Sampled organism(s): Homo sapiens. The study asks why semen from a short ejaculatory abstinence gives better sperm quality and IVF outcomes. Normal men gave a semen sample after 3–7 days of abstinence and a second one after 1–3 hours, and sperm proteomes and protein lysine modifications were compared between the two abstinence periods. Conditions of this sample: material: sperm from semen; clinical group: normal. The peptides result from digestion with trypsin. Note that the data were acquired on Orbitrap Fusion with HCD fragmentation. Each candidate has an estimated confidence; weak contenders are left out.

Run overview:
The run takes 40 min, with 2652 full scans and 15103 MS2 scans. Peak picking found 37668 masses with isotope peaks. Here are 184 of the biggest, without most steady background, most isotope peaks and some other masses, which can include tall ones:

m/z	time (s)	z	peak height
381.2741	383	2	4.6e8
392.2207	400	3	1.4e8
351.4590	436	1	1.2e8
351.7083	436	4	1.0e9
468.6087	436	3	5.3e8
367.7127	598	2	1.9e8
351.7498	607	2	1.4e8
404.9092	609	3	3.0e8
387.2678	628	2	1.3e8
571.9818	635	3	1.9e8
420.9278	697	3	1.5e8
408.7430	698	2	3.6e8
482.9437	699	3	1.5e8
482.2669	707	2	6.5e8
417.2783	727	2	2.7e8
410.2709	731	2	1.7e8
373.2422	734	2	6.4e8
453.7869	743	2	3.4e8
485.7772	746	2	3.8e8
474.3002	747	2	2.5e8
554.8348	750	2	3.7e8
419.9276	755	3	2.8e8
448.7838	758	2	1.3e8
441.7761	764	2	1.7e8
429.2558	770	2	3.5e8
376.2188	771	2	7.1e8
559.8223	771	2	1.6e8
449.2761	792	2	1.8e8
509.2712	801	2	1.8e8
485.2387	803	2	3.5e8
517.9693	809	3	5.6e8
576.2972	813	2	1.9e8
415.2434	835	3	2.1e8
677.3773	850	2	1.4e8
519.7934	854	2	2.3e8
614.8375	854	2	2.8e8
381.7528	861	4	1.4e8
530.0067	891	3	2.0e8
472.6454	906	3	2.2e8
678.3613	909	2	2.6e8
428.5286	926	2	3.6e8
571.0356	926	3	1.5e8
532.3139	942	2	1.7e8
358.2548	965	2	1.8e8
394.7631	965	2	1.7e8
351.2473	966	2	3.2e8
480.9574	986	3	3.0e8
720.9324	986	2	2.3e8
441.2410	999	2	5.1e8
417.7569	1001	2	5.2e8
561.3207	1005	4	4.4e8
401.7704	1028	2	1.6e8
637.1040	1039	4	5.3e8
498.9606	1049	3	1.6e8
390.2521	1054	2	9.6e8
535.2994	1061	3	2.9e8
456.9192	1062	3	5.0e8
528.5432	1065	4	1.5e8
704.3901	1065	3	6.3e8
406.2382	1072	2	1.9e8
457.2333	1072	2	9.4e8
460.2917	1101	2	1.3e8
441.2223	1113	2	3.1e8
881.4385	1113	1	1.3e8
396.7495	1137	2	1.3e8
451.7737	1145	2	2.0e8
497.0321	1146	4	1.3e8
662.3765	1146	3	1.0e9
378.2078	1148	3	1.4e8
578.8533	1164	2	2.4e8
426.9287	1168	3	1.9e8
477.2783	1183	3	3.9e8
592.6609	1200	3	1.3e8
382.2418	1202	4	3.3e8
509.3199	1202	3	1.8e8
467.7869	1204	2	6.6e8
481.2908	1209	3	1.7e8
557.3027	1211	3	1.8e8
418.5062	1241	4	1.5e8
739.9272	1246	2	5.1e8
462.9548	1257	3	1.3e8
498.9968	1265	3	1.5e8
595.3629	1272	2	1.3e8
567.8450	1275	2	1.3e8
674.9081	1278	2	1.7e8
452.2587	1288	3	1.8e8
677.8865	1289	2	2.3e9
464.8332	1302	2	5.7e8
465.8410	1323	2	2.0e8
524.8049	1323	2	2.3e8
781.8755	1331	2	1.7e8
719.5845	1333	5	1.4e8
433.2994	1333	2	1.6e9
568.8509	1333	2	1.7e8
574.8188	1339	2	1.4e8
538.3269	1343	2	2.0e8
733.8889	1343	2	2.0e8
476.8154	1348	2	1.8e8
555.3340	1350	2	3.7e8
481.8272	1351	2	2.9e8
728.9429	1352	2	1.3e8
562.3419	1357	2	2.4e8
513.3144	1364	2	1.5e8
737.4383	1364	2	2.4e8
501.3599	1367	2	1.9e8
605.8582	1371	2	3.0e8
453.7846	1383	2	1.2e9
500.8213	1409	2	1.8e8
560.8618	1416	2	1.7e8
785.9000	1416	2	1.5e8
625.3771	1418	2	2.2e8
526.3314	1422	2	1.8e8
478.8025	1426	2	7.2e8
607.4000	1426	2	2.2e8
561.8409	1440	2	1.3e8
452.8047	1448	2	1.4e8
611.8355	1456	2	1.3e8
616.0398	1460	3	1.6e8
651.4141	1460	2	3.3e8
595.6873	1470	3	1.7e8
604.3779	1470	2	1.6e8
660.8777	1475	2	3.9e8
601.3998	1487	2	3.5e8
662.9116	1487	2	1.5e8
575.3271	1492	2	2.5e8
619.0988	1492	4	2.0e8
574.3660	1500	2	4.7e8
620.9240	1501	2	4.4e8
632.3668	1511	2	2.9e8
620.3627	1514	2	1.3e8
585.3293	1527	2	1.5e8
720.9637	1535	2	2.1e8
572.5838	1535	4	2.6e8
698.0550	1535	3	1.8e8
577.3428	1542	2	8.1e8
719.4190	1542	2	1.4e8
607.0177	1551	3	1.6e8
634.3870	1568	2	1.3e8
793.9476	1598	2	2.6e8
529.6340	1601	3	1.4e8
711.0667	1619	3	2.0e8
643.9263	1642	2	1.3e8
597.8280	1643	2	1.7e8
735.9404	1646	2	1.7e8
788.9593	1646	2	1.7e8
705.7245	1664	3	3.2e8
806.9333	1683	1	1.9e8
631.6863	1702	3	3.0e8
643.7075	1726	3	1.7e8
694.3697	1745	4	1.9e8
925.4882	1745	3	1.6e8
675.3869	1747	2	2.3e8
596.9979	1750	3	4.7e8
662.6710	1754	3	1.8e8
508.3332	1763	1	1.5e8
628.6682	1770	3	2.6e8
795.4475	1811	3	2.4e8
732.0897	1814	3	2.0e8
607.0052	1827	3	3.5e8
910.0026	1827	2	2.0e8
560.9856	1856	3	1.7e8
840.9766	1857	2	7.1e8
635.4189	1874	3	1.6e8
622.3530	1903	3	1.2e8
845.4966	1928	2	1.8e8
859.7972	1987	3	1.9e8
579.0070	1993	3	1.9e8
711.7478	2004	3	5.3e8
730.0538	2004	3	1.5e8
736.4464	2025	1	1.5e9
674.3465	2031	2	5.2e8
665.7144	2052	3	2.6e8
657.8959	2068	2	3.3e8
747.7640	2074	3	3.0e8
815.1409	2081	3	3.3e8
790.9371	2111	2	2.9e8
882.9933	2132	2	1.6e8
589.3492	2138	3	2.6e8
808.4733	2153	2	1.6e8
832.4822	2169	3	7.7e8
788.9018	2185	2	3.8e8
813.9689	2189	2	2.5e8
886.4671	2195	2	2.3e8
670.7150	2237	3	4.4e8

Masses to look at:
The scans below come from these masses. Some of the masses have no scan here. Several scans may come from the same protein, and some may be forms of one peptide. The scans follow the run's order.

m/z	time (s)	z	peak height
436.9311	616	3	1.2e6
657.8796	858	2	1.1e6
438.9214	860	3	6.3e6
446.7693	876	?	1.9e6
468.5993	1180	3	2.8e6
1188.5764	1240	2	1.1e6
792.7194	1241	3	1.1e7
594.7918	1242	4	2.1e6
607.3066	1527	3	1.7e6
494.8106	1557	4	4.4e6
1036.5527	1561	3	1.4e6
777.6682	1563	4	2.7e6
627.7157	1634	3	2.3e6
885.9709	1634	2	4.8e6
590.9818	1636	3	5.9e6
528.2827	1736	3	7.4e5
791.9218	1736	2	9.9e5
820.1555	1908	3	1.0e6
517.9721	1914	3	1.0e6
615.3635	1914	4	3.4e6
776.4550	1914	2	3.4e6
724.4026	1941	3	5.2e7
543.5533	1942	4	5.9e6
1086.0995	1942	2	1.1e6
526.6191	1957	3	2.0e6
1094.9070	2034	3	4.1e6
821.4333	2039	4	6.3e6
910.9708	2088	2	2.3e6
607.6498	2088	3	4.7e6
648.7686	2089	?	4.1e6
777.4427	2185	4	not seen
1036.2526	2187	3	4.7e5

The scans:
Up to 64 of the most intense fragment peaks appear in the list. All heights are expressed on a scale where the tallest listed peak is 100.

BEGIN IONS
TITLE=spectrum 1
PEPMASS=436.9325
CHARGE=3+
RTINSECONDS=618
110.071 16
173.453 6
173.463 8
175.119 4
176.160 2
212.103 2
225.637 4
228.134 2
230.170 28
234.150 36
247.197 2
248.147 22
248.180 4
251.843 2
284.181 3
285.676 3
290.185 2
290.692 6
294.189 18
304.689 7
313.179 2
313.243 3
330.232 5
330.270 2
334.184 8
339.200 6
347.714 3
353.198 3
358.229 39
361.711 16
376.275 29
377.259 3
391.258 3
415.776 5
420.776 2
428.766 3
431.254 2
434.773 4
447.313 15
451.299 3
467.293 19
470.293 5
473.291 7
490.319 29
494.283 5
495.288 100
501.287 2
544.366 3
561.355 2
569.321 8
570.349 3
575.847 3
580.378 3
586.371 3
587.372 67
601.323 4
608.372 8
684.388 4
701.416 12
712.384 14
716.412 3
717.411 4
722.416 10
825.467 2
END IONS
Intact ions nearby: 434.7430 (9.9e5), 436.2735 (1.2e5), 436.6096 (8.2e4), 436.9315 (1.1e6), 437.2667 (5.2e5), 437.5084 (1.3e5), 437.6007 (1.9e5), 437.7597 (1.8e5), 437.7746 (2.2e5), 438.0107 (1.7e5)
Match: [TMT6plex]-QHINPNK[TMT6plex], 0.99
Source protein: Cytochrome P450 20A1 (CYP20A1, Q6UW02)
Peak labels: 376.275: y1+ | 490.319: y2+ | 587.372: y3+ | 294.189: y3++ | 701.416: y4+ | 358.229: b1+ | 495.288: b2+ | 248.147: b2++ | 608.372: b3+ | 304.689: b3++ | 722.416: b4+ | 361.711: b4++ | 473.291: y2-NH3+ | 570.349: y3-NH3+ | 285.676: y3-NH3++ | 684.388: y4-NH3+ | 353.198: b4-NH3++ | 330.232: a1+ | 467.293: a2+ | 580.378: a3+ | 431.254: prec-NH3+++ | 212.103: NP internal | 228.134: IN internal | 110.071: Imm-H | 230.170: tag ion

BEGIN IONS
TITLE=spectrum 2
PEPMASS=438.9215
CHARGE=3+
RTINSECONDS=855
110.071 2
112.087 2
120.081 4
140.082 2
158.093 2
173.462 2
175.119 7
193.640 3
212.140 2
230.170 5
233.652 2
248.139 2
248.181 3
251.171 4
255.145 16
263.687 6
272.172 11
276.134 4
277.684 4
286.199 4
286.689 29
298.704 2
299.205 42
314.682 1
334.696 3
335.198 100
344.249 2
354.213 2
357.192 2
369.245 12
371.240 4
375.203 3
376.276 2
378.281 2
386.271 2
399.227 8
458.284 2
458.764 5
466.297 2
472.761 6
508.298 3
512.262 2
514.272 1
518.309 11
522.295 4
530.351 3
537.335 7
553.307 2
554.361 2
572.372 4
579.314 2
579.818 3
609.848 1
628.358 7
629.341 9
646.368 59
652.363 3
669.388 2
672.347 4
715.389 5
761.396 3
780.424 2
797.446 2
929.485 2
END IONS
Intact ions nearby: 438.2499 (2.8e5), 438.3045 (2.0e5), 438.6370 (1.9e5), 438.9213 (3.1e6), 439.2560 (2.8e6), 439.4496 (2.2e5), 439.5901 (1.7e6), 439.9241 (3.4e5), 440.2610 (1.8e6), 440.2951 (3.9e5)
Match: [TMT6plex]-RPAN[Deamidated]QFVPR, 0.99
Source protein: Casein kinase II subunit beta (CSNK2B, P67870)
Peak labels: 175.119: y1+ | 272.172: y2+ | 371.240: y3+ | 518.309: y4+ | 646.368: y5+ | 761.396: y6+ | 929.485: y8+ | 386.271: b1+ | 193.640: b1++ | 554.361: b3+ | 277.684: b3++ | 669.388: b4+ | 335.198: b4++ | 797.446: b5+ | 399.227: b5++ | 472.761: b6++ | 522.295: b7++ | 158.093: y1-NH3+ | 255.145: y2-NH3+ | 354.213: y3-NH3+ | 629.341: y5-NH3+ | 466.297: b2-NH3+ | 233.652: b2-NH3++ | 537.335: b3-NH3+ | 652.363: b4-NH3+ | 780.424: b5-NH3+ | 248.139: QF-CO internal | 276.134: QF internal | 375.203: QFV internal | 112.087: Imm-R-NH3 | 120.081: Imm-F | 230.170: tag ion

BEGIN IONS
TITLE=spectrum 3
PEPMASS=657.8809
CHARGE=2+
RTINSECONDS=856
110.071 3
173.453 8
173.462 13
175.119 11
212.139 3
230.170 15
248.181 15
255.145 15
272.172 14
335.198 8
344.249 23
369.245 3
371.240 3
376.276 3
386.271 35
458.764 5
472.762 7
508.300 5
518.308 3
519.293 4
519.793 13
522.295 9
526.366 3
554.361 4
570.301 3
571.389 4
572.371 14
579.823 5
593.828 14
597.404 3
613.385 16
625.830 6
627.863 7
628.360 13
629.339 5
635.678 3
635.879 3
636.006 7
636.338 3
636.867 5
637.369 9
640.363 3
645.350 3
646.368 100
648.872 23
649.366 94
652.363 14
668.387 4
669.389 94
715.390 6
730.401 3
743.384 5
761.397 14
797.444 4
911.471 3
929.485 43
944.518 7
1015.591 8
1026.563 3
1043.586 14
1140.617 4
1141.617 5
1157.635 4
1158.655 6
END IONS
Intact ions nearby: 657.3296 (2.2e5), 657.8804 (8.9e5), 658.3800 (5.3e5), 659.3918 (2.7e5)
The same neutral mass as scan 2, at another charge and at about the same time. The peaks in common include scan 2's b7++, y1+, y2+, y3+, y4+, y5+, y6+ and y8+.
Match: [TMT6plex]-RPAN[Deamidated]QFVPR, 0.99
Source protein: Casein kinase II subunit beta (CSNK2B, P67870)
Peak labels: 175.119: y1+ | 272.172: y2+ | 371.240: y3+ | 518.308: y4+ | 646.368: y5+ | 761.397: y6+ | 929.485: y8+ | 386.271: b1+ | 554.361: b3+ | 669.389: b4+ | 335.198: b4++ | 797.444: b5+ | 944.518: b6+ | 472.762: b6++ | 1043.586: b7+ | 522.295: b7++ | 255.145: y2-NH3+ | 629.339: y5-NH3+ | 652.363: b4-NH3+ | 1026.563: b7-NH3+ | 526.366: a3+ | 1015.591: a7+ | 648.872: prec-H2O++ | 649.366: prec-NH3++ | 230.170: tag ion

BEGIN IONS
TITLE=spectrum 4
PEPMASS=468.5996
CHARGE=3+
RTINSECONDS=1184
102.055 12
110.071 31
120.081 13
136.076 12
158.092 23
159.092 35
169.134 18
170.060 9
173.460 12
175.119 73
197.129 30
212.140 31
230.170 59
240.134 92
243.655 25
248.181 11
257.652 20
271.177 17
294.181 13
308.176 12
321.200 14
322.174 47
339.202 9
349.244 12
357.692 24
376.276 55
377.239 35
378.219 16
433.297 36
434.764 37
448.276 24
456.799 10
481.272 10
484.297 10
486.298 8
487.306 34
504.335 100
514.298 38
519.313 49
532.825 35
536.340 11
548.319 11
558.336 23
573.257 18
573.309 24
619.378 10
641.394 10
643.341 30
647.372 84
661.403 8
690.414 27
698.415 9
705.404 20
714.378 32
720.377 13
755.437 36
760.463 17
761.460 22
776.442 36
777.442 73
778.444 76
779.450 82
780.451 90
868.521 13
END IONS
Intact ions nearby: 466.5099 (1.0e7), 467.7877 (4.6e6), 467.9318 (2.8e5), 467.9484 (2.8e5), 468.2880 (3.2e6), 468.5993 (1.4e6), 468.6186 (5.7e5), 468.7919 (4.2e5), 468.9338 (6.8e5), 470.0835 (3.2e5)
Match: [TMT6plex]-FHEAWQK[TMT6plex], 0.99
Source protein: CTP synthase 2 (CTPS2, Q9NRF8)
Peak labels: 376.276: y1+ | 504.335: y2+ | 690.414: y3+ | 377.239: b1+ | 514.298: b2+ | 257.652: b2++ | 643.341: b3+ | 322.174: b3++ | 714.378: b4+ | 357.692: b4++ | 487.306: y2-NH3+ | 349.244: a1+ | 486.298: a2+ | 102.055: Imm-E | 110.071: Imm-H | 120.081: Imm-F | 159.092: Imm-W | 230.170: tag ion

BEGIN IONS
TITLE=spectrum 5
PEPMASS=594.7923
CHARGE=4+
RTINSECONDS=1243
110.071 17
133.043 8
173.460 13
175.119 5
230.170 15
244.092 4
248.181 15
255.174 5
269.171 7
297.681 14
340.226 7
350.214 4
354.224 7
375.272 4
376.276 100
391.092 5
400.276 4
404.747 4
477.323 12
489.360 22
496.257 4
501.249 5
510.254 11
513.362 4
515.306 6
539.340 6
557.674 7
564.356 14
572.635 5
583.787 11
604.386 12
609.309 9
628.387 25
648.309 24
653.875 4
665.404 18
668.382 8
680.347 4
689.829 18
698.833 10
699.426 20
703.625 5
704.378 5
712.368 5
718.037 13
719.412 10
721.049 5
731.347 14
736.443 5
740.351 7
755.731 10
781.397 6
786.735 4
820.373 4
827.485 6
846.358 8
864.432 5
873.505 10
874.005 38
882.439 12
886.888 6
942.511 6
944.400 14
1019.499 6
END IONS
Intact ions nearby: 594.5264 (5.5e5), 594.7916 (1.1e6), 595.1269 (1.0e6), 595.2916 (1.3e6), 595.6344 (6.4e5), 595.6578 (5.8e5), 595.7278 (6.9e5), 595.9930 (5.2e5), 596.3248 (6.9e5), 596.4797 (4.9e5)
Match: [TMT6plex]-TYDATTHFETTC[Carbamidomethyl]DDIK[TMT6plex], 0.99
Source protein: Rab GDP dissociation inhibitor beta (GDI2, P50395)
Peak labels: 376.276: y1+ | 489.360: y2+ | 604.386: y3+ | 719.412: y4+ | 609.309: b3+ | 680.347: b4+ | 781.397: b5+ | 882.439: b6+ | 1019.499: b7+ | 510.254: b7++ | 583.787: b8++ | 648.309: b9++ | 698.833: b10++ | 886.888: b13++ | 944.400: b14++ | 864.432: b6-H2O+ | 501.249: b7-H2O++ | 689.829: b10-H2O++ | 740.351: b11-H2O++ | 820.373: b12-H2O++ | 391.092: C[Carbamidomethyl]DD internal | 110.071: Imm-H | 133.043: Imm-C(cam) | 230.170: tag ion

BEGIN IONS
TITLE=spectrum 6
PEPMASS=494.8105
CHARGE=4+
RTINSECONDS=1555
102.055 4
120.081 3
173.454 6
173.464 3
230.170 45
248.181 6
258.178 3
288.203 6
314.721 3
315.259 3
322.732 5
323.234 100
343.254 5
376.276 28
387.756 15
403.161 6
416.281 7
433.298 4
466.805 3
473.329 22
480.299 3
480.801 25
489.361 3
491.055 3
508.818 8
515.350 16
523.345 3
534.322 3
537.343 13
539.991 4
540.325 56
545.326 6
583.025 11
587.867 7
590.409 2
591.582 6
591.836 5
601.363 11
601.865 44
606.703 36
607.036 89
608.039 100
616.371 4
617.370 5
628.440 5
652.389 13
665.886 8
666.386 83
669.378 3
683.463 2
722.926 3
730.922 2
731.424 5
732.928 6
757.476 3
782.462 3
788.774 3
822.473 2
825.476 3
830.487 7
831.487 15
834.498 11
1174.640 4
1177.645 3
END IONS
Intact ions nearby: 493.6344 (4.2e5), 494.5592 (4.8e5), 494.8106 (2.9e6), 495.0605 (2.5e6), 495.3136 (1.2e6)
Match: [TMT6plex]-LMK[TMT6plex]ELEEIRK[TMT6plex], 0.99
Source protein: Ubiquitin-conjugating enzyme E2 L3 (UBE2L3, P68036) (or a close relative)
Peak labels: 376.276: y1+ | 323.234: y3++ | 387.756: y4++ | 508.818: y6++ | 545.326: y9+++ | 343.254: b1+ | 416.281: b3++ | 480.801: b4++ | 537.343: b5++ | 601.865: b6++ | 666.386: b7++ | 722.926: b8++ | 534.322: b9+++ | 515.350: y2-NH3+ | 258.178: y2-NH3++ | 628.440: y3-NH3+ | 314.721: y3-NH3++ | 757.476: y4-NH3+ | 315.259: a1+ | 102.055: Imm-E | 230.170: tag ion

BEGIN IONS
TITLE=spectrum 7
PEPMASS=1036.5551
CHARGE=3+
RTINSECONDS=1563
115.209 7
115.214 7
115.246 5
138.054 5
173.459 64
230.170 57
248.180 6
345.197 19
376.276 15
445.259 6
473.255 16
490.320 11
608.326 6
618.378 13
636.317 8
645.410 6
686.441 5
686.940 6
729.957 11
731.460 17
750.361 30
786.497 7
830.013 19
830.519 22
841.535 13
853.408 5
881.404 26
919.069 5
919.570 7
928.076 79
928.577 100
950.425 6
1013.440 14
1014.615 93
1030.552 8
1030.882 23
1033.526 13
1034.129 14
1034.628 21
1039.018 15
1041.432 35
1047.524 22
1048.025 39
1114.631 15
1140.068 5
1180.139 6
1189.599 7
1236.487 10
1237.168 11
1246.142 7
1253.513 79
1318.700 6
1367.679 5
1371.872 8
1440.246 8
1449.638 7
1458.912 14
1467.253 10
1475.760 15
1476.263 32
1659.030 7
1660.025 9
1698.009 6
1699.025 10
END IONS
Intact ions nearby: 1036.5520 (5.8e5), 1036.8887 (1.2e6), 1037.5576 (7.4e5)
Match: [TMT6plex]-DQYNMC[Carbamidomethyl]PDPVSLSK[TMT6plex]PSVLQNK[TMT6plex], 0.99
Source protein: Sperm-associated microtubule inner protein 4 (SPMIP4, Q8N865)
Peak labels: 376.276: y1+ | 490.320: y2+ | 618.378: y3+ | 731.460: y4+ | 1014.615: y7+ | 1371.872: y8+ | 686.441: y8++ | 1458.912: y9+ | 729.957: y9++ | 786.497: y10++ | 1659.030: y11+ | 830.013: y11++ | 928.076: y13++ | 345.197: b1+ | 473.255: b2+ | 636.317: b3+ | 750.361: b4+ | 881.404: b5+ | 1041.432: b6+ | 1253.513: b8+ | 1449.638: b10+ | 1047.524: b14++ | 919.069: y13-H2O++ | 919.570: y13-NH3++ | 1236.487: b8-NH3+ | 1039.018: b14-NH3++ | 445.259: a2+ | 608.326: a3+ | 853.408: a5+ | 1013.440: a6+ | 1030.552: prec-H2O+++ | 1030.882: prec-NH3+++ | 645.410: SLSK[TMT6plex] internal | 841.535: PVSLSK[TMT6plex] internal | 230.170: tag ion | 686.940: y8++ M+1 | 830.519: y11++ M+1 | 928.577: y13++ M+1 | 1048.025: b14++ M+1 | 1660.025: y11+ M+1

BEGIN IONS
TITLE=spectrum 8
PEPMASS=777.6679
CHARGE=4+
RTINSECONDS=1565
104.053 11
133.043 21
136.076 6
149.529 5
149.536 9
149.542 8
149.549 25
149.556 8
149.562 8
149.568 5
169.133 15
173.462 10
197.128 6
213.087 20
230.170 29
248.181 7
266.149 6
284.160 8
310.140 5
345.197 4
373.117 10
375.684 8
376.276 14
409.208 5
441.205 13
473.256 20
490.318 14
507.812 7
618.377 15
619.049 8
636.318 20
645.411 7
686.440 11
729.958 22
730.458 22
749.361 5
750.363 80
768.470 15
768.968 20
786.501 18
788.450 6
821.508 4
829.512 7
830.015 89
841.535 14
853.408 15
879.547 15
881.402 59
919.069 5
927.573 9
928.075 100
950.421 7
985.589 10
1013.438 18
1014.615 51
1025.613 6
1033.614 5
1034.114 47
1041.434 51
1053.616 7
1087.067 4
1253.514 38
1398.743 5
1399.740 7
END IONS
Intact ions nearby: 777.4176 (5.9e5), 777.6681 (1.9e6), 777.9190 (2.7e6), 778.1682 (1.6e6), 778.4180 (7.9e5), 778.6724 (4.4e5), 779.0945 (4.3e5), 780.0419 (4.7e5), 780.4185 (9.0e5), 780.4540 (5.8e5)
Same neutral mass as scan 7, in a different charge state and at about the same time. Recurring here: scan 7's y2+, y3+, y7+, y8++, y9++, y10++, y11++ and y13++.
Match: [TMT6plex]-DQYNMC[Carbamidomethyl]PDPVSLSK[TMT6plex]PSVLQNK[TMT6plex], 0.99
Source protein: Sperm-associated microtubule inner protein 4 (SPMIP4, Q8N865)
Peak labels: 376.276: y1+ | 490.318: y2+ | 618.377: y3+ | 1014.615: y7+ | 507.812: y7++ | 686.440: y8++ | 729.958: y9++ | 786.501: y10++ | 830.015: y11++ | 879.547: y12++ | 928.075: y13++ | 619.049: y13+++ | 985.589: y14++ | 1034.114: y15++ | 345.197: b1+ | 473.256: b2+ | 636.318: b3+ | 750.363: b4+ | 881.402: b5+ | 1041.434: b6+ | 1253.514: b8+ | 821.508: y11-NH3++ | 919.069: y13-H2O++ | 853.408: a5+ | 1013.438: a6+ | 169.133: PV-CO internal | 197.128: PV internal | 213.087: PD internal | 266.149: PVS-H2O internal | 284.160: PVS internal | 310.140: PDP internal | 373.117: C[Carbamidomethyl]PD internal | 409.208: PDPV internal | 645.411: SLSK[TMT6plex] internal | 841.535: PVSLSK[TMT6plex] internal | 104.053: Imm-M | 133.043: Imm-C(cam) | 136.076: Imm-Y | 230.170: tag ion | 730.458: y9++ M+1

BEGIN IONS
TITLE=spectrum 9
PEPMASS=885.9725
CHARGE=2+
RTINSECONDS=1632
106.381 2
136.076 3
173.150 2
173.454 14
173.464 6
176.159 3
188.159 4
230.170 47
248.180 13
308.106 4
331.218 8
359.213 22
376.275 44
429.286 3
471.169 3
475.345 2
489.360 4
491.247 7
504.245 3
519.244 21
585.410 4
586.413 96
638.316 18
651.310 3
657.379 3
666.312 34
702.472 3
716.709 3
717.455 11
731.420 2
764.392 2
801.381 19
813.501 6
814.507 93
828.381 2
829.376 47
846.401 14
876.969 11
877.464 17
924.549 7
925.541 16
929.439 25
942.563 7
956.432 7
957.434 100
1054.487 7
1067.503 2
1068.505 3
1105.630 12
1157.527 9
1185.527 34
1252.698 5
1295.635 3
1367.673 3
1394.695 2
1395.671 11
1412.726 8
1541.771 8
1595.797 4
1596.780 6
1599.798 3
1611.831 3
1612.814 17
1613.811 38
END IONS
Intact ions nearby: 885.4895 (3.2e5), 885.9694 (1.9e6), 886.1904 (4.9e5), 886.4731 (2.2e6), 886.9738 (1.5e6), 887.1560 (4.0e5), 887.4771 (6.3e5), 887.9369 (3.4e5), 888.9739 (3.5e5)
Match: [TMT6plex]-EC[Carbamidomethyl]FYQPMPLK[TMT6plex], 0.99
Source protein: Transmembrane emp24 domain-containing protein 5 (TMED5, Q9Y3A6)
Peak labels: 376.275: y1+ | 489.360: y2+ | 586.413: y3+ | 717.455: y4+ | 814.507: y5+ | 942.563: y6+ | 1105.630: y7+ | 1252.698: y8+ | 1412.726: y9+ | 359.213: b1+ | 519.244: b2+ | 666.312: b3+ | 829.376: b4+ | 957.434: b5+ | 1054.487: b6+ | 1185.527: b7+ | 1395.671: b9+ | 925.541: y6-NH3+ | 331.218: a1+ | 491.247: a2+ | 638.316: a3+ | 801.381: a4+ | 929.439: a5+ | 1157.527: a7+ | 1367.673: a9+ | 876.969: prec-H2O++ | 877.464: prec-NH3++ | 308.106: C[Carbamidomethyl]F internal | 471.169: C[Carbamidomethyl]FY internal | 136.076: Imm-Y | 230.170: tag ion

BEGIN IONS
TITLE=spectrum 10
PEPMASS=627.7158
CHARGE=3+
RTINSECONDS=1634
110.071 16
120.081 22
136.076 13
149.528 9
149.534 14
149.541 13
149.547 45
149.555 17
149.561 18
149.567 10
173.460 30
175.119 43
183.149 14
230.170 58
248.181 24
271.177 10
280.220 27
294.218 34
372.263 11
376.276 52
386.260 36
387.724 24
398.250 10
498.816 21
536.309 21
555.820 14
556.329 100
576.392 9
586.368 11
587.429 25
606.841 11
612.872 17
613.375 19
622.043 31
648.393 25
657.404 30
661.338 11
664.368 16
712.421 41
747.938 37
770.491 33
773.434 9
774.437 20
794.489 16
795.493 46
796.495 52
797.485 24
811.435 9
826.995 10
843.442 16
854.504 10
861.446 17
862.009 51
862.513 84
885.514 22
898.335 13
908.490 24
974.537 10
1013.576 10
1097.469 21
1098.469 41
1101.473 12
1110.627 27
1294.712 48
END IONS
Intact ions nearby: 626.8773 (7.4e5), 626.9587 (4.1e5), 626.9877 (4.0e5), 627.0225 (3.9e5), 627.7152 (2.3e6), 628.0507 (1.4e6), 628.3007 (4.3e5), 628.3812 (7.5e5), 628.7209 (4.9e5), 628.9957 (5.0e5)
Match: [TMT6plex]-K[TMT6plex]PSPQDIAQAVLR, 0.99
Source protein: E3 ubiquitin-protein ligase RNF213 (RNF213, Q63HN8)
Peak labels: 175.119: y1+ | 586.368: y5+ | 657.404: y6+ | 770.491: y7+ | 885.514: y8+ | 1013.576: y9+ | 1110.627: y10+ | 555.820: y10++ | 1294.712: y12+ | 587.429: b1+ | 294.218: b1++ | 386.260: b3++ | 498.816: b5++ | 556.329: b6++ | 612.872: b7++ | 648.393: b8++ | 712.421: b9++ | 747.938: b10++ | 271.177: y2-NH3+ | 622.043: prec-NH3+++ | 230.170: tag ion | 613.375: b7++ M+1

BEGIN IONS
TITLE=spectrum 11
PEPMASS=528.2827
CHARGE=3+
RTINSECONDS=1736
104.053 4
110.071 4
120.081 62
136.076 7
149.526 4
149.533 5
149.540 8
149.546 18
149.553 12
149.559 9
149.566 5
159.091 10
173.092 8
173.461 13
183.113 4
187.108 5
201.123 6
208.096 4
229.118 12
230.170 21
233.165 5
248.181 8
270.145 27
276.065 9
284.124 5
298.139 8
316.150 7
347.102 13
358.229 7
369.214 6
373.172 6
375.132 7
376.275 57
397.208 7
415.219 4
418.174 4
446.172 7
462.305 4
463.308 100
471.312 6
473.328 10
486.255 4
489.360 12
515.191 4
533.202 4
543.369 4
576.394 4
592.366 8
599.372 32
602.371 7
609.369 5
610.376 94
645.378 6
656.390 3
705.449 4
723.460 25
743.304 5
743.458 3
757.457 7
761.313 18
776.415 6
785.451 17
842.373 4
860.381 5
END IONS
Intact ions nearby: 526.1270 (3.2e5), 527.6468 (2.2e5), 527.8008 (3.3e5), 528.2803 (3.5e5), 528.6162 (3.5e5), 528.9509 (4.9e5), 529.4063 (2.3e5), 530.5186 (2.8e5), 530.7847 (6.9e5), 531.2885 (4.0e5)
Match: LDSVAC[Carbamidomethyl]DVLFSK[TMT6plex], 0.99
Source protein: E3 ubiquitin-protein ligase UBR4 (UBR4, Q5T4S7)
Peak labels: 376.275: y1+ | 463.308: y2+ | 610.376: y3+ | 723.460: y4+ | 229.118: b2+ | 316.150: b3+ | 415.219: b4+ | 486.255: b5+ | 761.313: b7+ | 860.381: b8+ | 592.366: y3-H2O+ | 705.449: y4-H2O+ | 298.139: b3-H2O+ | 397.208: b4-H2O+ | 743.304: b7-H2O+ | 842.373: b8-H2O+ | 201.123: a2+ | 187.108: SV internal | 276.065: C[Carbamidomethyl]D internal | 347.102: AC[Carbamidomethyl]D internal | 373.172: DSVA internal | 375.132: C[Carbamidomethyl]DV internal | 418.174: SVAC[Carbamidomethyl] internal | 446.172: VAC[Carbamidomethyl]D internal | 120.081: Imm-F | 230.170: tag ion

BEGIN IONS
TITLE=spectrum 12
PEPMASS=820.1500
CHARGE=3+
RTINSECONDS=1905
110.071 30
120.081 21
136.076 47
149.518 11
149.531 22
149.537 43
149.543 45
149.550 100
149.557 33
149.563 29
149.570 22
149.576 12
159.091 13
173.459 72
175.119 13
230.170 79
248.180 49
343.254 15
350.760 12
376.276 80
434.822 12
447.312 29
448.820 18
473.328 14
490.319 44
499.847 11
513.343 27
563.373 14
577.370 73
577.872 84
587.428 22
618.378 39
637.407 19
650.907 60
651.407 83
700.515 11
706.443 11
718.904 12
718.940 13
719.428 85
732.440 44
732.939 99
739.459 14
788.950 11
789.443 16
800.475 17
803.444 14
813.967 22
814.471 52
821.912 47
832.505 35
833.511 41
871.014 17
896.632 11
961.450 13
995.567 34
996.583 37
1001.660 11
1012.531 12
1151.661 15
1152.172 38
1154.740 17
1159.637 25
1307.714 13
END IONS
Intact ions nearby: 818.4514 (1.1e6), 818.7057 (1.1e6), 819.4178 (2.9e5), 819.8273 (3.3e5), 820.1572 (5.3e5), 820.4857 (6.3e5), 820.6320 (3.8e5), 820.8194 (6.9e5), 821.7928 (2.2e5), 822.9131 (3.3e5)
Match: [TMT6plex]-K[TMT6plex]LPVEQFYYLTQNK[TMT6plex], 0.99
Source protein: Sperm-associated microtubule inner protein 4 (SPMIP4, Q8N865)
Peak labels: 376.276: y1+ | 490.319: y2+ | 618.378: y3+ | 719.428: y4+ | 832.505: y5+ | 995.567: y6+ | 587.428: b1+ | 700.515: b2+ | 350.760: b2++ | 896.632: b4+ | 448.820: b4++ | 513.343: b5++ | 577.370: b6++ | 650.907: b7++ | 732.440: b8++ | 813.967: b9++ | 814.471: prec-NH3+++ | 120.081: Imm-F | 136.076: Imm-Y | 230.170: tag ion | 577.872: b6++ M+1 | 651.407: b7++ M+1

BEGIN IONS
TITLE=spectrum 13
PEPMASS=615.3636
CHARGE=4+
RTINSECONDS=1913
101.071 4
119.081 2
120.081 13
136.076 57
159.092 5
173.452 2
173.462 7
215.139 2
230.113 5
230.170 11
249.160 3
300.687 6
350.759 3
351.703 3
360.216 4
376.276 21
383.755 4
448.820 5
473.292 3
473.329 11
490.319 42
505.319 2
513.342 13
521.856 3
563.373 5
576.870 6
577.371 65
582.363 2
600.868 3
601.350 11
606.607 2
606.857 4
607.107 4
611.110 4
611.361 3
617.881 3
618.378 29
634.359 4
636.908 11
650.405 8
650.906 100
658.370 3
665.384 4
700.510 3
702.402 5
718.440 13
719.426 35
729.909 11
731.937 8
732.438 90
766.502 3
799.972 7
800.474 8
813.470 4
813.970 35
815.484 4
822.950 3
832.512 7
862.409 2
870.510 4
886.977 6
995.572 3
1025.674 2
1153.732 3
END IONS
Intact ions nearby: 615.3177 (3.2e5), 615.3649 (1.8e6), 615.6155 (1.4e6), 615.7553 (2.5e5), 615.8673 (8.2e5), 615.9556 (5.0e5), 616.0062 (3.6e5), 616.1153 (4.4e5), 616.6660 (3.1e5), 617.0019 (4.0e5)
Same neutral mass as scan 12, in a different charge state and at about the same time. The peaks in common include that scan's b8++, b9++, y1+, y2+, y3+, y4+, y5+ and y6+.
Match: [TMT6plex]-K[TMT6plex]LPVEQFYYLTQNK[TMT6plex], 0.99
Source protein: Sperm-associated microtubule inner protein 4 (SPMIP4, Q8N865)
Peak labels: 376.276: y1+ | 490.319: y2+ | 618.378: y3+ | 719.426: y4+ | 360.216: y4++ | 832.512: y5+ | 995.572: y6+ | 700.510: b2+ | 350.759: b2++ | 448.820: b4++ | 1025.674: b5+ | 513.342: b5++ | 1153.732: b6+ | 577.371: b6++ | 650.906: b7++ | 732.438: b8++ | 813.970: b9++ | 870.510: b10++ | 473.292: y2-NH3+ | 601.350: y3-NH3+ | 702.402: y4-NH3+ | 351.703: y4-NH3++ | 815.484: y5-NH3+ | 611.110: prec-NH3++++ | 215.139: LT internal | 230.113: TQ internal | 101.071: Imm-Q | 120.081: Imm-F | 136.076: Imm-Y | 230.170: tag ion | 611.361: prec-NH3++++ M+1

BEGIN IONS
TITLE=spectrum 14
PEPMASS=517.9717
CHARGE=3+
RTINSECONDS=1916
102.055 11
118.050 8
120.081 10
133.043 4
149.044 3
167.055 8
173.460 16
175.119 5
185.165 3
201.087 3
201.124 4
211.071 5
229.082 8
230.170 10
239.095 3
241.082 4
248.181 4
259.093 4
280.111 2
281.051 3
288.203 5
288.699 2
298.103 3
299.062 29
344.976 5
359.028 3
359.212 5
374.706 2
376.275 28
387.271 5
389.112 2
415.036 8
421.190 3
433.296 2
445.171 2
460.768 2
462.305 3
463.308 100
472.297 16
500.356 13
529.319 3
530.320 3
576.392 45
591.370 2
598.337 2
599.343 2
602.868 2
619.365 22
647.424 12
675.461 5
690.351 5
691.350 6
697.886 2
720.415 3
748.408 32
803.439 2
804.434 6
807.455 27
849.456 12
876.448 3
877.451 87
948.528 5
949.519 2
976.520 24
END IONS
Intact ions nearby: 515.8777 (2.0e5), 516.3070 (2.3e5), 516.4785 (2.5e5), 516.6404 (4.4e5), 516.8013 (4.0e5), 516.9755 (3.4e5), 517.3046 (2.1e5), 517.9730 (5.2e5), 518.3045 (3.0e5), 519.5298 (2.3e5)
Match: [TMT6plex]-ELFEEVISK[TMT6plex], 0.99
Source protein: Ubiquitin conjugation factor E4 B (UBE4B, O95155)
Peak labels: 376.275: y1+ | 463.308: y2+ | 576.392: y3+ | 288.699: y3++ | 675.461: y4+ | 359.212: b1+ | 472.297: b2+ | 619.365: b3+ | 748.408: b4+ | 877.451: b5+ | 976.520: b6+ | 591.370: a3+ | 720.415: a4+ | 849.456: a5+ | 948.528: a6+ | 201.124: IS internal | 241.082: EE-H2O internal | 259.093: EE internal | 102.055: Imm-E | 120.081: Imm-F | 230.170: tag ion

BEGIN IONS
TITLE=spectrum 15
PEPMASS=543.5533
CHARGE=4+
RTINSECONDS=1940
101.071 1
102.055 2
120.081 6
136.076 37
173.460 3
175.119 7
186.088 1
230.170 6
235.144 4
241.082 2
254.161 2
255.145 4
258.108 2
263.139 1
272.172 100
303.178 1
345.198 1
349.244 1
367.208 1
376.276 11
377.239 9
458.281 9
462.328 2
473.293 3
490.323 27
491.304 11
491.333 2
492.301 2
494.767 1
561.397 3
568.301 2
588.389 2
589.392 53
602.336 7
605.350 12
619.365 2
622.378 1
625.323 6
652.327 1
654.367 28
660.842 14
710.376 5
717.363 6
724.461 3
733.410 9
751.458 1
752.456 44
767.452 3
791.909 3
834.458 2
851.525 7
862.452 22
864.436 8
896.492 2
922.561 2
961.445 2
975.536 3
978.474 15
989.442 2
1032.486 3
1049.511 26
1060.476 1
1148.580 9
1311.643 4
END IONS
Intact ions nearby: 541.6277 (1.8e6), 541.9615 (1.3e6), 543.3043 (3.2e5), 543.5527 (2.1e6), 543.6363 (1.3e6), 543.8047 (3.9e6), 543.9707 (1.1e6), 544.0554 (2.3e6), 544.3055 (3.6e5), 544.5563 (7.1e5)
Match: [TMT6plex]-FLVYVANFDEK[TMT6plex]DPR, 0.99
Source protein: Rab GDP dissociation inhibitor beta (GDI2, P50395)
Peak labels: 175.119: y1+ | 272.172: y2+ | 494.767: y6++ | 568.301: y7++ | 625.323: y8++ | 660.842: y9++ | 710.376: y10++ | 791.909: y11++ | 377.239: b1+ | 490.323: b2+ | 589.392: b3+ | 752.456: b4+ | 851.525: b5+ | 922.561: b6+ | 254.161: y2-H2O+ | 255.145: y2-NH3+ | 652.327: y9-NH3++ | 349.244: a1+ | 462.328: a2+ | 561.397: a3+ | 724.461: a4+ | 186.088: AN internal | 235.144: VY-CO internal | 263.139: VY internal | 473.293: K[TMT6plex]D internal | 602.336: DEK[TMT6plex] internal | 717.363: DEK[TMT6plex]D internal | 102.055: Imm-E | 120.081: Imm-F | 136.076: Imm-Y | 230.170: tag ion

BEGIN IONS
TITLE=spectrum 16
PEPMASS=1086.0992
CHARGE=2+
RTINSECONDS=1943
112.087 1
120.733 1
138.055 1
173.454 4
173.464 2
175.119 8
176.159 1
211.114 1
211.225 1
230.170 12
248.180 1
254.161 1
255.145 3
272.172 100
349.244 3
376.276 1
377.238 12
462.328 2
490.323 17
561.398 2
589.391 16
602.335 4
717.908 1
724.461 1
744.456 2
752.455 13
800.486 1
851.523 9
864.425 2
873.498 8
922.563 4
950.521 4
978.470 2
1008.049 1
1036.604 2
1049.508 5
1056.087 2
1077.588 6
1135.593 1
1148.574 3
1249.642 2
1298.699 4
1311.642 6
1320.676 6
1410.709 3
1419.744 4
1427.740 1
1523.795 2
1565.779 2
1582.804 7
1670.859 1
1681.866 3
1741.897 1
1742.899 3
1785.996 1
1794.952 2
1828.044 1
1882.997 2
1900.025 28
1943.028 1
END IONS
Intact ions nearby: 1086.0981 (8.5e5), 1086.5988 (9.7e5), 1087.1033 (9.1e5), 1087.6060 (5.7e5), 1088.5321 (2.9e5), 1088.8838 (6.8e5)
Same neutral mass as scan 15, in a different charge state and at about the same time. Shared peaks include scan 15's b1+, b2+, b3+, b4+, b5+, b6+, y1+ and y2+.
Match: [TMT6plex]-FLVYVANFDEK[TMT6plex]DPR, 0.99
Source protein: Rab GDP dissociation inhibitor beta (GDI2, P50395)
Peak labels: 175.119: y1+ | 272.172: y2+ | 744.456: y4+ | 873.498: y5+ | 1135.593: y7+ | 1249.642: y8+ | 1320.676: y9+ | 1419.744: y10+ | 1582.804: y11+ | 1681.866: y12+ | 1794.952: y13+ | 377.238: b1+ | 490.323: b2+ | 589.391: b3+ | 752.455: b4+ | 851.523: b5+ | 922.563: b6+ | 1036.604: b7+ | 1298.699: b9+ | 1427.740: b10+ | 1900.025: b12+ | 950.521: b12++ | 254.161: y2-H2O+ | 255.145: y2-NH3+ | 1565.779: y11-NH3+ | 1410.709: b10-NH3+ | 1882.997: b12-NH3+ | 349.244: a1+ | 462.328: a2+ | 561.398: a3+ | 724.461: a4+ | 1077.588: prec-NH3++ | 602.335: DEK[TMT6plex] internal | 112.087: Imm-R-NH3 | 230.170: tag ion

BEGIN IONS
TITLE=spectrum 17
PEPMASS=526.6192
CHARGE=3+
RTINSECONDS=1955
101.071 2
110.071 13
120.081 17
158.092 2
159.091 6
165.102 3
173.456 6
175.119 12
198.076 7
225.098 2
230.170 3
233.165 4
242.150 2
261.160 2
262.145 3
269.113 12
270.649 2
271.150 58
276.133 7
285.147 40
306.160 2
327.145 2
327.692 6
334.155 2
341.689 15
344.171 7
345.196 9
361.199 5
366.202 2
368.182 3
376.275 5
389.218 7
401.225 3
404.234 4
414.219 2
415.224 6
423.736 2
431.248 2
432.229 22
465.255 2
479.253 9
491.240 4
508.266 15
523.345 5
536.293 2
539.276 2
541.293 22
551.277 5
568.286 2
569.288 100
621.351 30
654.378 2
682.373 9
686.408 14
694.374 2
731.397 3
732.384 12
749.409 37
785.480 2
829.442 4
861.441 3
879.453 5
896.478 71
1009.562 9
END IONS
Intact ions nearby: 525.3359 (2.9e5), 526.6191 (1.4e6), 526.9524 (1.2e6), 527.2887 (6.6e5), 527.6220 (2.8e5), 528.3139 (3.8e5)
Match: [TMT6plex]-DSHIFQLFWR, 0.99
Source protein: E3 ubiquitin-protein ligase RNF213 (RNF213, Q63HN8)
Peak labels: 175.119: y1+ | 361.199: y2+ | 508.266: y3+ | 621.351: y4+ | 749.409: y5+ | 896.478: y6+ | 1009.562: y7+ | 345.196: b1+ | 432.229: b2+ | 569.288: b3+ | 285.147: b3++ | 682.373: b4+ | 341.689: b4++ | 829.442: b5+ | 415.224: b5++ | 479.253: b6++ | 158.092: y1-NH3+ | 344.171: y2-NH3+ | 491.240: y3-NH3+ | 732.384: y5-NH3+ | 879.453: y6-NH3+ | 414.219: b2-H2O+ | 551.277: b3-H2O+ | 404.234: a2+ | 541.293: a3+ | 654.378: a4+ | 225.098: SH internal | 233.165: IF-CO internal | 242.150: QL internal | 261.160: IF internal | 276.133: FQ internal | 306.160: FW-CO internal | 334.155: FW internal | 389.218: IFQ internal | 101.071: Imm-Q | 110.071: Imm-H | 120.081: Imm-F | 159.091: Imm-W | 230.170: tag ion

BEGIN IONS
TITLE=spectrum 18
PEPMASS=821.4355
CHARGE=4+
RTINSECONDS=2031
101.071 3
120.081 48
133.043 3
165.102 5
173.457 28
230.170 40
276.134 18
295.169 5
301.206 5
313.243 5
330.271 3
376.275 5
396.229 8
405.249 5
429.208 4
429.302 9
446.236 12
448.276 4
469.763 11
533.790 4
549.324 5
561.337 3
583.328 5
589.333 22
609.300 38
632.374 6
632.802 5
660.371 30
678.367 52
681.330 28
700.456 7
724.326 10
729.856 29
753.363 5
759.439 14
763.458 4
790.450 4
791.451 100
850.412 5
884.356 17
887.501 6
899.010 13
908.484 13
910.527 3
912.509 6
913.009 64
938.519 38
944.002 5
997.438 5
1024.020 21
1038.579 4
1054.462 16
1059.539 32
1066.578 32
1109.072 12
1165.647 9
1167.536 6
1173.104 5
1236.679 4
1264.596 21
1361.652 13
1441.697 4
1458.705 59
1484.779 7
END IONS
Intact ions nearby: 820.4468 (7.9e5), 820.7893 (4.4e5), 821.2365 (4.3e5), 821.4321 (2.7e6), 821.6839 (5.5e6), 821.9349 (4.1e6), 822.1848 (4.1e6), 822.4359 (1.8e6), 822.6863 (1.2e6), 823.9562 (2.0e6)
Match: [TMT6plex]-AFTELFQVAC[Carbamidomethyl]AK[TMT6plex]PPPLGLC[Carbamidomethyl]DYPSSR, 0.99
Source protein: Tubulin--tyrosine ligase-like protein 12 (TTLL12, Q14166)
Peak labels: 446.236: y4+ | 609.300: y5+ | 724.326: y6+ | 884.356: y7+ | 997.438: y8+ | 1054.462: y9+ | 1167.536: y10+ | 1264.596: y11+ | 632.802: y11++ | 1361.652: y12+ | 681.330: y12++ | 1458.705: y13+ | 729.856: y13++ | 908.484: y14++ | 944.002: y15++ | 1024.020: y16++ | 1059.539: y17++ | 1109.072: y18++ | 1173.104: y19++ | 301.206: b1+ | 448.276: b2+ | 549.324: b3+ | 678.367: b4+ | 791.451: b5+ | 938.519: b6+ | 1066.578: b7+ | 1165.647: b8+ | 1236.679: b9+ | 913.009: b12++ | 429.208: y4-NH3+ | 763.458: a5+ | 910.527: a6+ | 1038.579: a7+ | 276.134: FQ internal | 405.249: PPPL internal | 429.302: AK[TMT6plex] internal | 589.333: C[Carbamidomethyl]AK[TMT6plex] internal | 660.371: AC[Carbamidomethyl]AK[TMT6plex] internal | 101.071: Imm-Q | 120.081: Imm-F | 133.043: Imm-C(cam) | 230.170: tag ion

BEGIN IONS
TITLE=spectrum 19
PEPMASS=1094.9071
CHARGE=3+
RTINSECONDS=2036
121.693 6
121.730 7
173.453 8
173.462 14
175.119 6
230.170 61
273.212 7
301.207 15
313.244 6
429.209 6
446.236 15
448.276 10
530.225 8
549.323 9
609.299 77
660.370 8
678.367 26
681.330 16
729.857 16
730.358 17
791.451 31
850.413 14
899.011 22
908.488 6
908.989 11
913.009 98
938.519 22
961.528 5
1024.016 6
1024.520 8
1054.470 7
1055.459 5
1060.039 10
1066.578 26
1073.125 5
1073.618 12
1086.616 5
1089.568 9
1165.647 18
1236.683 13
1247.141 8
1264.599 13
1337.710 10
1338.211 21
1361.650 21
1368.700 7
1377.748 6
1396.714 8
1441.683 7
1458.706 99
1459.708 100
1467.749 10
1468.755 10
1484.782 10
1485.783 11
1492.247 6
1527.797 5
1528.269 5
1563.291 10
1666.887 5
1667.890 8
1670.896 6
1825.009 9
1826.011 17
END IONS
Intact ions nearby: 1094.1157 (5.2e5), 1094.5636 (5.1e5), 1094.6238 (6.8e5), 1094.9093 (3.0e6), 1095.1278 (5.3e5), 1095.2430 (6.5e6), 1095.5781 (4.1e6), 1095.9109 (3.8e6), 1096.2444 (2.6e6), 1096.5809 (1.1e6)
The same neutral mass as scan 18, at another charge and at about the same time. Shared peaks include that scan's y9+, y11+, y12+, y12++, y13+, y13++, y14++ and y16++.
Match: [TMT6plex]-AFTELFQVAC[Carbamidomethyl]AK[TMT6plex]PPPLGLC[Carbamidomethyl]DYPSSR, 0.99
Source protein: Tubulin--tyrosine ligase-like protein 12 (TTLL12, Q14166)
Peak labels: 175.119: y1+ | 446.236: y4+ | 609.299: y5+ | 1054.470: y9+ | 1264.599: y11+ | 1361.650: y12+ | 681.330: y12++ | 1458.706: y13+ | 729.857: y13++ | 908.488: y14++ | 1024.016: y16++ | 301.207: b1+ | 448.276: b2+ | 549.323: b3+ | 678.367: b4+ | 791.451: b5+ | 938.519: b6+ | 1066.578: b7+ | 1165.647: b8+ | 1236.683: b9+ | 1396.714: b10+ | 1467.749: b11+ | 1825.009: b12+ | 913.009: b12++ | 961.528: b13++ | 1337.710: b20++ | 429.209: y4-NH3+ | 1441.683: y13-NH3+ | 273.212: a1+ | 660.370: AC[Carbamidomethyl]AK[TMT6plex] internal | 230.170: tag ion | 730.358: y13++ M+1 | 908.989: y14++ M+1 | 1024.520: y16++ M+1 | 1338.211: b20++ M+1 | 1459.708: y13+ M+1 | 1468.755: b11+ M+1 | 1826.011: b12+ M+1

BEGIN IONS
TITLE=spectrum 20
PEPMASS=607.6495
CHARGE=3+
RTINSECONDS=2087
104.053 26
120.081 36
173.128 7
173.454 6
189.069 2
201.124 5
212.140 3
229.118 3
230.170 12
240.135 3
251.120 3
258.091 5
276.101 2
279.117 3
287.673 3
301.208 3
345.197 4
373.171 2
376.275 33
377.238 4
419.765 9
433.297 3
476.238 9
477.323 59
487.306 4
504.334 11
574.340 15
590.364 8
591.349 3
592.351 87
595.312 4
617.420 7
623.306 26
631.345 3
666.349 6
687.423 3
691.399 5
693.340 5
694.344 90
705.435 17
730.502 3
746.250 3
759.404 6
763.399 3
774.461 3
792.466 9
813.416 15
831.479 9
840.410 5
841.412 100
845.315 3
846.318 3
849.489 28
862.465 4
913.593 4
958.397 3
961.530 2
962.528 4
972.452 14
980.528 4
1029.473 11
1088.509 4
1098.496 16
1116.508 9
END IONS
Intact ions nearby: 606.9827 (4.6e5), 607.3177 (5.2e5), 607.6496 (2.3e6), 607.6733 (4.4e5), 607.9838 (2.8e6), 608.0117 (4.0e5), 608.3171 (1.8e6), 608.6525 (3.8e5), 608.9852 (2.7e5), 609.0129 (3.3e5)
Match: [TMT6plex]-DMFAFMGSLDTK[TMT6plex], 0.99
Source protein: BRISC and BRCA1-A complex member 1 (BABAM1, Q9NWV8)
Peak labels: 376.275: y1+ | 477.323: y2+ | 592.351: y3+ | 705.435: y4+ | 792.466: y5+ | 849.489: y6+ | 980.528: y7+ | 345.197: b1+ | 476.238: b2+ | 623.306: b3+ | 694.344: b4+ | 841.412: b5+ | 972.452: b6+ | 1029.473: b7+ | 1116.508: b8+ | 574.340: y3-H2O+ | 287.673: y3-H2O++ | 687.423: y4-H2O+ | 774.461: y5-H2O+ | 831.479: y6-H2O+ | 1098.496: b8-H2O+ | 595.312: a3+ | 666.349: a4+ | 813.416: a5+ | 1088.509: a8+ | 173.128: SL-CO internal | 189.069: MG internal | 201.124: SL internal | 229.118: LD internal | 251.120: MF-CO internal | 258.091: MGS-H2O internal | 276.101: MGS internal | 279.117: MF internal | 373.171: GSLD internal | 104.053: Imm-M | 120.081: Imm-F | 230.170: tag ion

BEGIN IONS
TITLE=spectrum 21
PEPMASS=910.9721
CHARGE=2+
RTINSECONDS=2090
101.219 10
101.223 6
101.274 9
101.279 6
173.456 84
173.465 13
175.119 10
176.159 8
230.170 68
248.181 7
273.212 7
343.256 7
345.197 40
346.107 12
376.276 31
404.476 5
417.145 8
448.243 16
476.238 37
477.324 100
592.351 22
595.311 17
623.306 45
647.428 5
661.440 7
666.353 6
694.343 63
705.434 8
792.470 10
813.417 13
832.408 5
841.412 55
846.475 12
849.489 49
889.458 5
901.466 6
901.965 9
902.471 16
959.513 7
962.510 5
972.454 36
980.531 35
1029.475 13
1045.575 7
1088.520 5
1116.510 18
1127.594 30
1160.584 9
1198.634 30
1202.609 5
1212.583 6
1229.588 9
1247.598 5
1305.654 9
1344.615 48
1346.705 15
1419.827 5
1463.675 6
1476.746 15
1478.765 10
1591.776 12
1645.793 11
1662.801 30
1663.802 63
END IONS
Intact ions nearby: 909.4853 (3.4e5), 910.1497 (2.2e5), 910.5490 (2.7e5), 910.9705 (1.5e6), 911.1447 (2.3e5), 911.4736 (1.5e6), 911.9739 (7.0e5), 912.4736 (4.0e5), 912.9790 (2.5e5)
Same neutral mass as scan 20, in a different charge state and at about the same time. Shared peaks include that scan's b8+, y1+, y2+, y3+, y4+, y5+, y6+ and y7+.
Match: [TMT6plex]-DMFAFMGSLDTK[TMT6plex], 0.99
Source protein: BRISC and BRCA1-A complex member 1 (BABAM1, Q9NWV8)
Peak labels: 376.276: y1+ | 477.324: y2+ | 592.351: y3+ | 705.434: y4+ | 792.470: y5+ | 849.489: y6+ | 980.531: y7+ | 1127.594: y8+ | 1198.634: y9+ | 1476.746: y11+ | 345.197: b1+ | 476.238: b2+ | 623.306: b3+ | 694.343: b4+ | 841.412: b5+ | 972.454: b6+ | 1029.475: b7+ | 1116.510: b8+ | 1229.588: b9+ | 1344.615: b10+ | 962.510: y7-H2O+ | 448.243: a2+ | 595.311: a3+ | 666.353: a4+ | 813.417: a5+ | 901.965: prec-H2O++ | 230.170: tag ion | 902.471: prec-H2O++ M+1

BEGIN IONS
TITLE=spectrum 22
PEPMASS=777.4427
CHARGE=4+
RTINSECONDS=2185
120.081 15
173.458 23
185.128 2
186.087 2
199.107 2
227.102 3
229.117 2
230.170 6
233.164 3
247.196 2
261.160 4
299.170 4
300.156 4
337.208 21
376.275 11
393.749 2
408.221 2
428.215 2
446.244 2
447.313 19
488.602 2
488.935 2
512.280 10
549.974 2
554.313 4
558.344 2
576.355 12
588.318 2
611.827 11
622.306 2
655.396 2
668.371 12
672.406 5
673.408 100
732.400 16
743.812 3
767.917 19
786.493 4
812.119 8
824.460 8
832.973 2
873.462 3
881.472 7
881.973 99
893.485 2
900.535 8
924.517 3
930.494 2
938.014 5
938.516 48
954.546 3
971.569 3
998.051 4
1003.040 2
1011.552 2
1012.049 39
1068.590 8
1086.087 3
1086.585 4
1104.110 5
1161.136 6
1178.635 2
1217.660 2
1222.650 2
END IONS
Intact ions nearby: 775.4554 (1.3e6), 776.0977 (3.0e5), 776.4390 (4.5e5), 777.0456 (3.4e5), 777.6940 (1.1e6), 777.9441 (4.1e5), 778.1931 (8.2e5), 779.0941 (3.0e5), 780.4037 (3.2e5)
Match: [TMT6plex]-NFSGK[TMT6plex]DDIQALDIFLANLPEAK[TMT6plex], 0.99
Source protein: E3 ubiquitin-protein ligase RNF213 (RNF213, Q63HN8)
Peak labels: 376.275: y1+ | 447.313: y2+ | 576.355: y3+ | 673.408: y4+ | 337.208: y4++ | 786.493: y5+ | 393.749: y5++ | 900.535: y6+ | 971.569: y7+ | 554.313: b6++ | 1222.650: b7+ | 611.827: b7++ | 668.371: b8++ | 732.400: b9++ | 767.917: b10++ | 824.460: b11++ | 881.973: b12++ | 938.516: b13++ | 1012.049: b14++ | 1068.590: b15++ | 1104.110: b16++ | 1161.136: b17++ | 558.344: y3-H2O+ | 655.396: y4-H2O+ | 954.546: y7-NH3+ | 873.462: b12-NH3++ | 1003.040: b14-H2O++ | 185.128: AL internal | 186.087: AN internal | 199.107: PE-CO internal | 227.102: PE internal | 229.117: DI internal | 233.164: IF-CO internal | 261.160: IF internal | 299.170: LAN internal | 300.156: ALD internal | 428.215: DIQA internal | 588.318: K[TMT6plex]DD internal | 120.081: Imm-F | 230.170: tag ion

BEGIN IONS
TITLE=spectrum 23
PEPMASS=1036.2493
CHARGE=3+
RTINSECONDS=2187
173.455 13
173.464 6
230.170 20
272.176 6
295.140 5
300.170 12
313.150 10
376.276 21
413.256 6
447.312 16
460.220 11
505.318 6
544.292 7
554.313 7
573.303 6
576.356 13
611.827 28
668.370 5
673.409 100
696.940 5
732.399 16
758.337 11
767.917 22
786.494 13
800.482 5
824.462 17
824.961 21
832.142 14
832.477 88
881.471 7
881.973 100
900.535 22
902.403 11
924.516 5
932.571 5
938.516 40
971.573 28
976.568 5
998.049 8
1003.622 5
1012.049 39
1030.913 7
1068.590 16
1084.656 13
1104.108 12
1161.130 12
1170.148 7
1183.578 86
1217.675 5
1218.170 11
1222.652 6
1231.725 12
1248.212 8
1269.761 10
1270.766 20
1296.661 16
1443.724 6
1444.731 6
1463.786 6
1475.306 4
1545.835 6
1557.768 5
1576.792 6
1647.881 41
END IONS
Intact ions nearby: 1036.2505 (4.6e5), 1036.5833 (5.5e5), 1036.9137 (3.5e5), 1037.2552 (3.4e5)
The same neutral mass as scan 22, in a different charge state and at about the same time. The peaks in common include that scan's b17++, y1+, y2+, y3+, y4+, y5+, y6+ and y7+.
Match: [TMT6plex]-NFSGK[TMT6plex]DDIQALDIFLANLPEAK[TMT6plex], 0.99
Source protein: E3 ubiquitin-protein ligase RNF213 (RNF213, Q63HN8)
Peak labels: 376.276: y1+ | 447.312: y2+ | 576.356: y3+ | 673.409: y4+ | 786.494: y5+ | 900.535: y6+ | 971.573: y7+ | 1084.656: y8+ | 1231.725: y9+ | 554.313: b6++ | 1222.652: b7+ | 611.827: b7++ | 668.370: b8++ | 1463.786: b9+ | 732.399: b9++ | 767.917: b10++ | 824.462: b11++ | 881.973: b12++ | 938.516: b13++ | 1012.049: b14++ | 1068.590: b15++ | 1104.108: b16++ | 1161.130: b17++ | 1217.675: b18++ | 230.170: tag ion | 824.961: b11++ M+1 | 1218.170: b18++ M+1

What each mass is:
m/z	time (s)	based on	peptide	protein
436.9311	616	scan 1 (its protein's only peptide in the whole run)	[TMT6plex]-QHINPNK[TMT6plex]	CYP20A1 (rests on one peptide)
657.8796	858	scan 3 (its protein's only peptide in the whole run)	[TMT6plex]-RPAN[Deamidated]QFVPR	CSNK2B (rests on one peptide)
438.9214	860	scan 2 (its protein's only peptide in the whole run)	[TMT6plex]-RPAN[Deamidated]QFVPR	CSNK2B (rests on one peptide)
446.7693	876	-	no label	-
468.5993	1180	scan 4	[TMT6plex]-FHEAWQK[TMT6plex]	CTPS2
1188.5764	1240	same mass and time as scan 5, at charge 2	[TMT6plex]-TYDATTHFETTC[Carbamidomethyl]DDIK[TMT6plex]	GDI2
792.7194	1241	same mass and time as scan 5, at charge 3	[TMT6plex]-TYDATTHFETTC[Carbamidomethyl]DDIK[TMT6plex]	GDI2
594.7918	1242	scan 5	[TMT6plex]-TYDATTHFETTC[Carbamidomethyl]DDIK[TMT6plex]	GDI2
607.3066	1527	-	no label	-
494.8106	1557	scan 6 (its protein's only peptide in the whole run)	[TMT6plex]-LMK[TMT6plex]ELEEIRK[TMT6plex]	UBE2L3 (or a close relative) (rests on one peptide)
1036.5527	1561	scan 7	[TMT6plex]-DQYNMC[Carbamidomethyl]PDPVSLSK[TMT6plex]PSVLQNK[TMT6plex]	SPMIP4
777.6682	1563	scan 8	[TMT6plex]-DQYNMC[Carbamidomethyl]PDPVSLSK[TMT6plex]PSVLQNK[TMT6plex]	SPMIP4
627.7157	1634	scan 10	[TMT6plex]-K[TMT6plex]PSPQDIAQAVLR	RNF213
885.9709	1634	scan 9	[TMT6plex]-EC[Carbamidomethyl]FYQPMPLK[TMT6plex]	TMED5
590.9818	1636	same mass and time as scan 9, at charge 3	[TMT6plex]-EC[Carbamidomethyl]FYQPMPLK[TMT6plex]	TMED5
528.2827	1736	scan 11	LDSVAC[Carbamidomethyl]DVLFSK[TMT6plex]	UBR4
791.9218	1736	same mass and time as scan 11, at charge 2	LDSVAC[Carbamidomethyl]DVLFSK[TMT6plex]	UBR4
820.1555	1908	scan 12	[TMT6plex]-K[TMT6plex]LPVEQFYYLTQNK[TMT6plex]	SPMIP4
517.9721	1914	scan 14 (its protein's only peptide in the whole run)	[TMT6plex]-ELFEEVISK[TMT6plex]	UBE4B (rests on one peptide)
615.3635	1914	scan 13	[TMT6plex]-K[TMT6plex]LPVEQFYYLTQNK[TMT6plex]	SPMIP4
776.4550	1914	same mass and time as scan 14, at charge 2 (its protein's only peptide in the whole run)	[TMT6plex]-ELFEEVISK[TMT6plex]	UBE4B (rests on one peptide)
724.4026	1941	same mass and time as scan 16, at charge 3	[TMT6plex]-FLVYVANFDEK[TMT6plex]DPR	GDI2
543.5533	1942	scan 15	[TMT6plex]-FLVYVANFDEK[TMT6plex]DPR	GDI2
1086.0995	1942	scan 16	[TMT6plex]-FLVYVANFDEK[TMT6plex]DPR	GDI2
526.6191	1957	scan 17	[TMT6plex]-DSHIFQLFWR	RNF213
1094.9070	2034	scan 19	[TMT6plex]-AFTELFQVAC[Carbamidomethyl]AK[TMT6plex]PPPLGLC[Carbamidomethyl]DYPSSR	TTLL12
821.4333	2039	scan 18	[TMT6plex]-AFTELFQVAC[Carbamidomethyl]AK[TMT6plex]PPPLGLC[Carbamidomethyl]DYPSSR	TTLL12
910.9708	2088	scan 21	[TMT6plex]-DMFAFMGSLDTK[TMT6plex]	BABAM1
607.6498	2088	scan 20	[TMT6plex]-DMFAFMGSLDTK[TMT6plex]	BABAM1
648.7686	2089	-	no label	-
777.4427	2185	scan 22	[TMT6plex]-NFSGK[TMT6plex]DDIQALDIFLANLPEAK[TMT6plex]	RNF213
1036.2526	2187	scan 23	[TMT6plex]-NFSGK[TMT6plex]DDIQALDIFLANLPEAK[TMT6plex]	RNF213

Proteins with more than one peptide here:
- Scans 5, 15 and 16: 2 peptides of Rab GDP dissociation inhibitor beta (GDI2, P50395). These scans cover residues 143-156 and 403-418 of its 445 residues.
- Scans 7, 8, 12 and 13: 2 peptides of Sperm-associated microtubule inner protein 4 (SPMIP4, Q8N865). These scans cover residues 105-118 and 473-493 of its 590 residues.
- Scans 10, 17, 22 and 23: 3 peptides of E3 ubiquitin-protein ligase RNF213 (RNF213, Q63HN8). These scans cover residues 1229-1238 and 2973-3007 of its 5207 residues.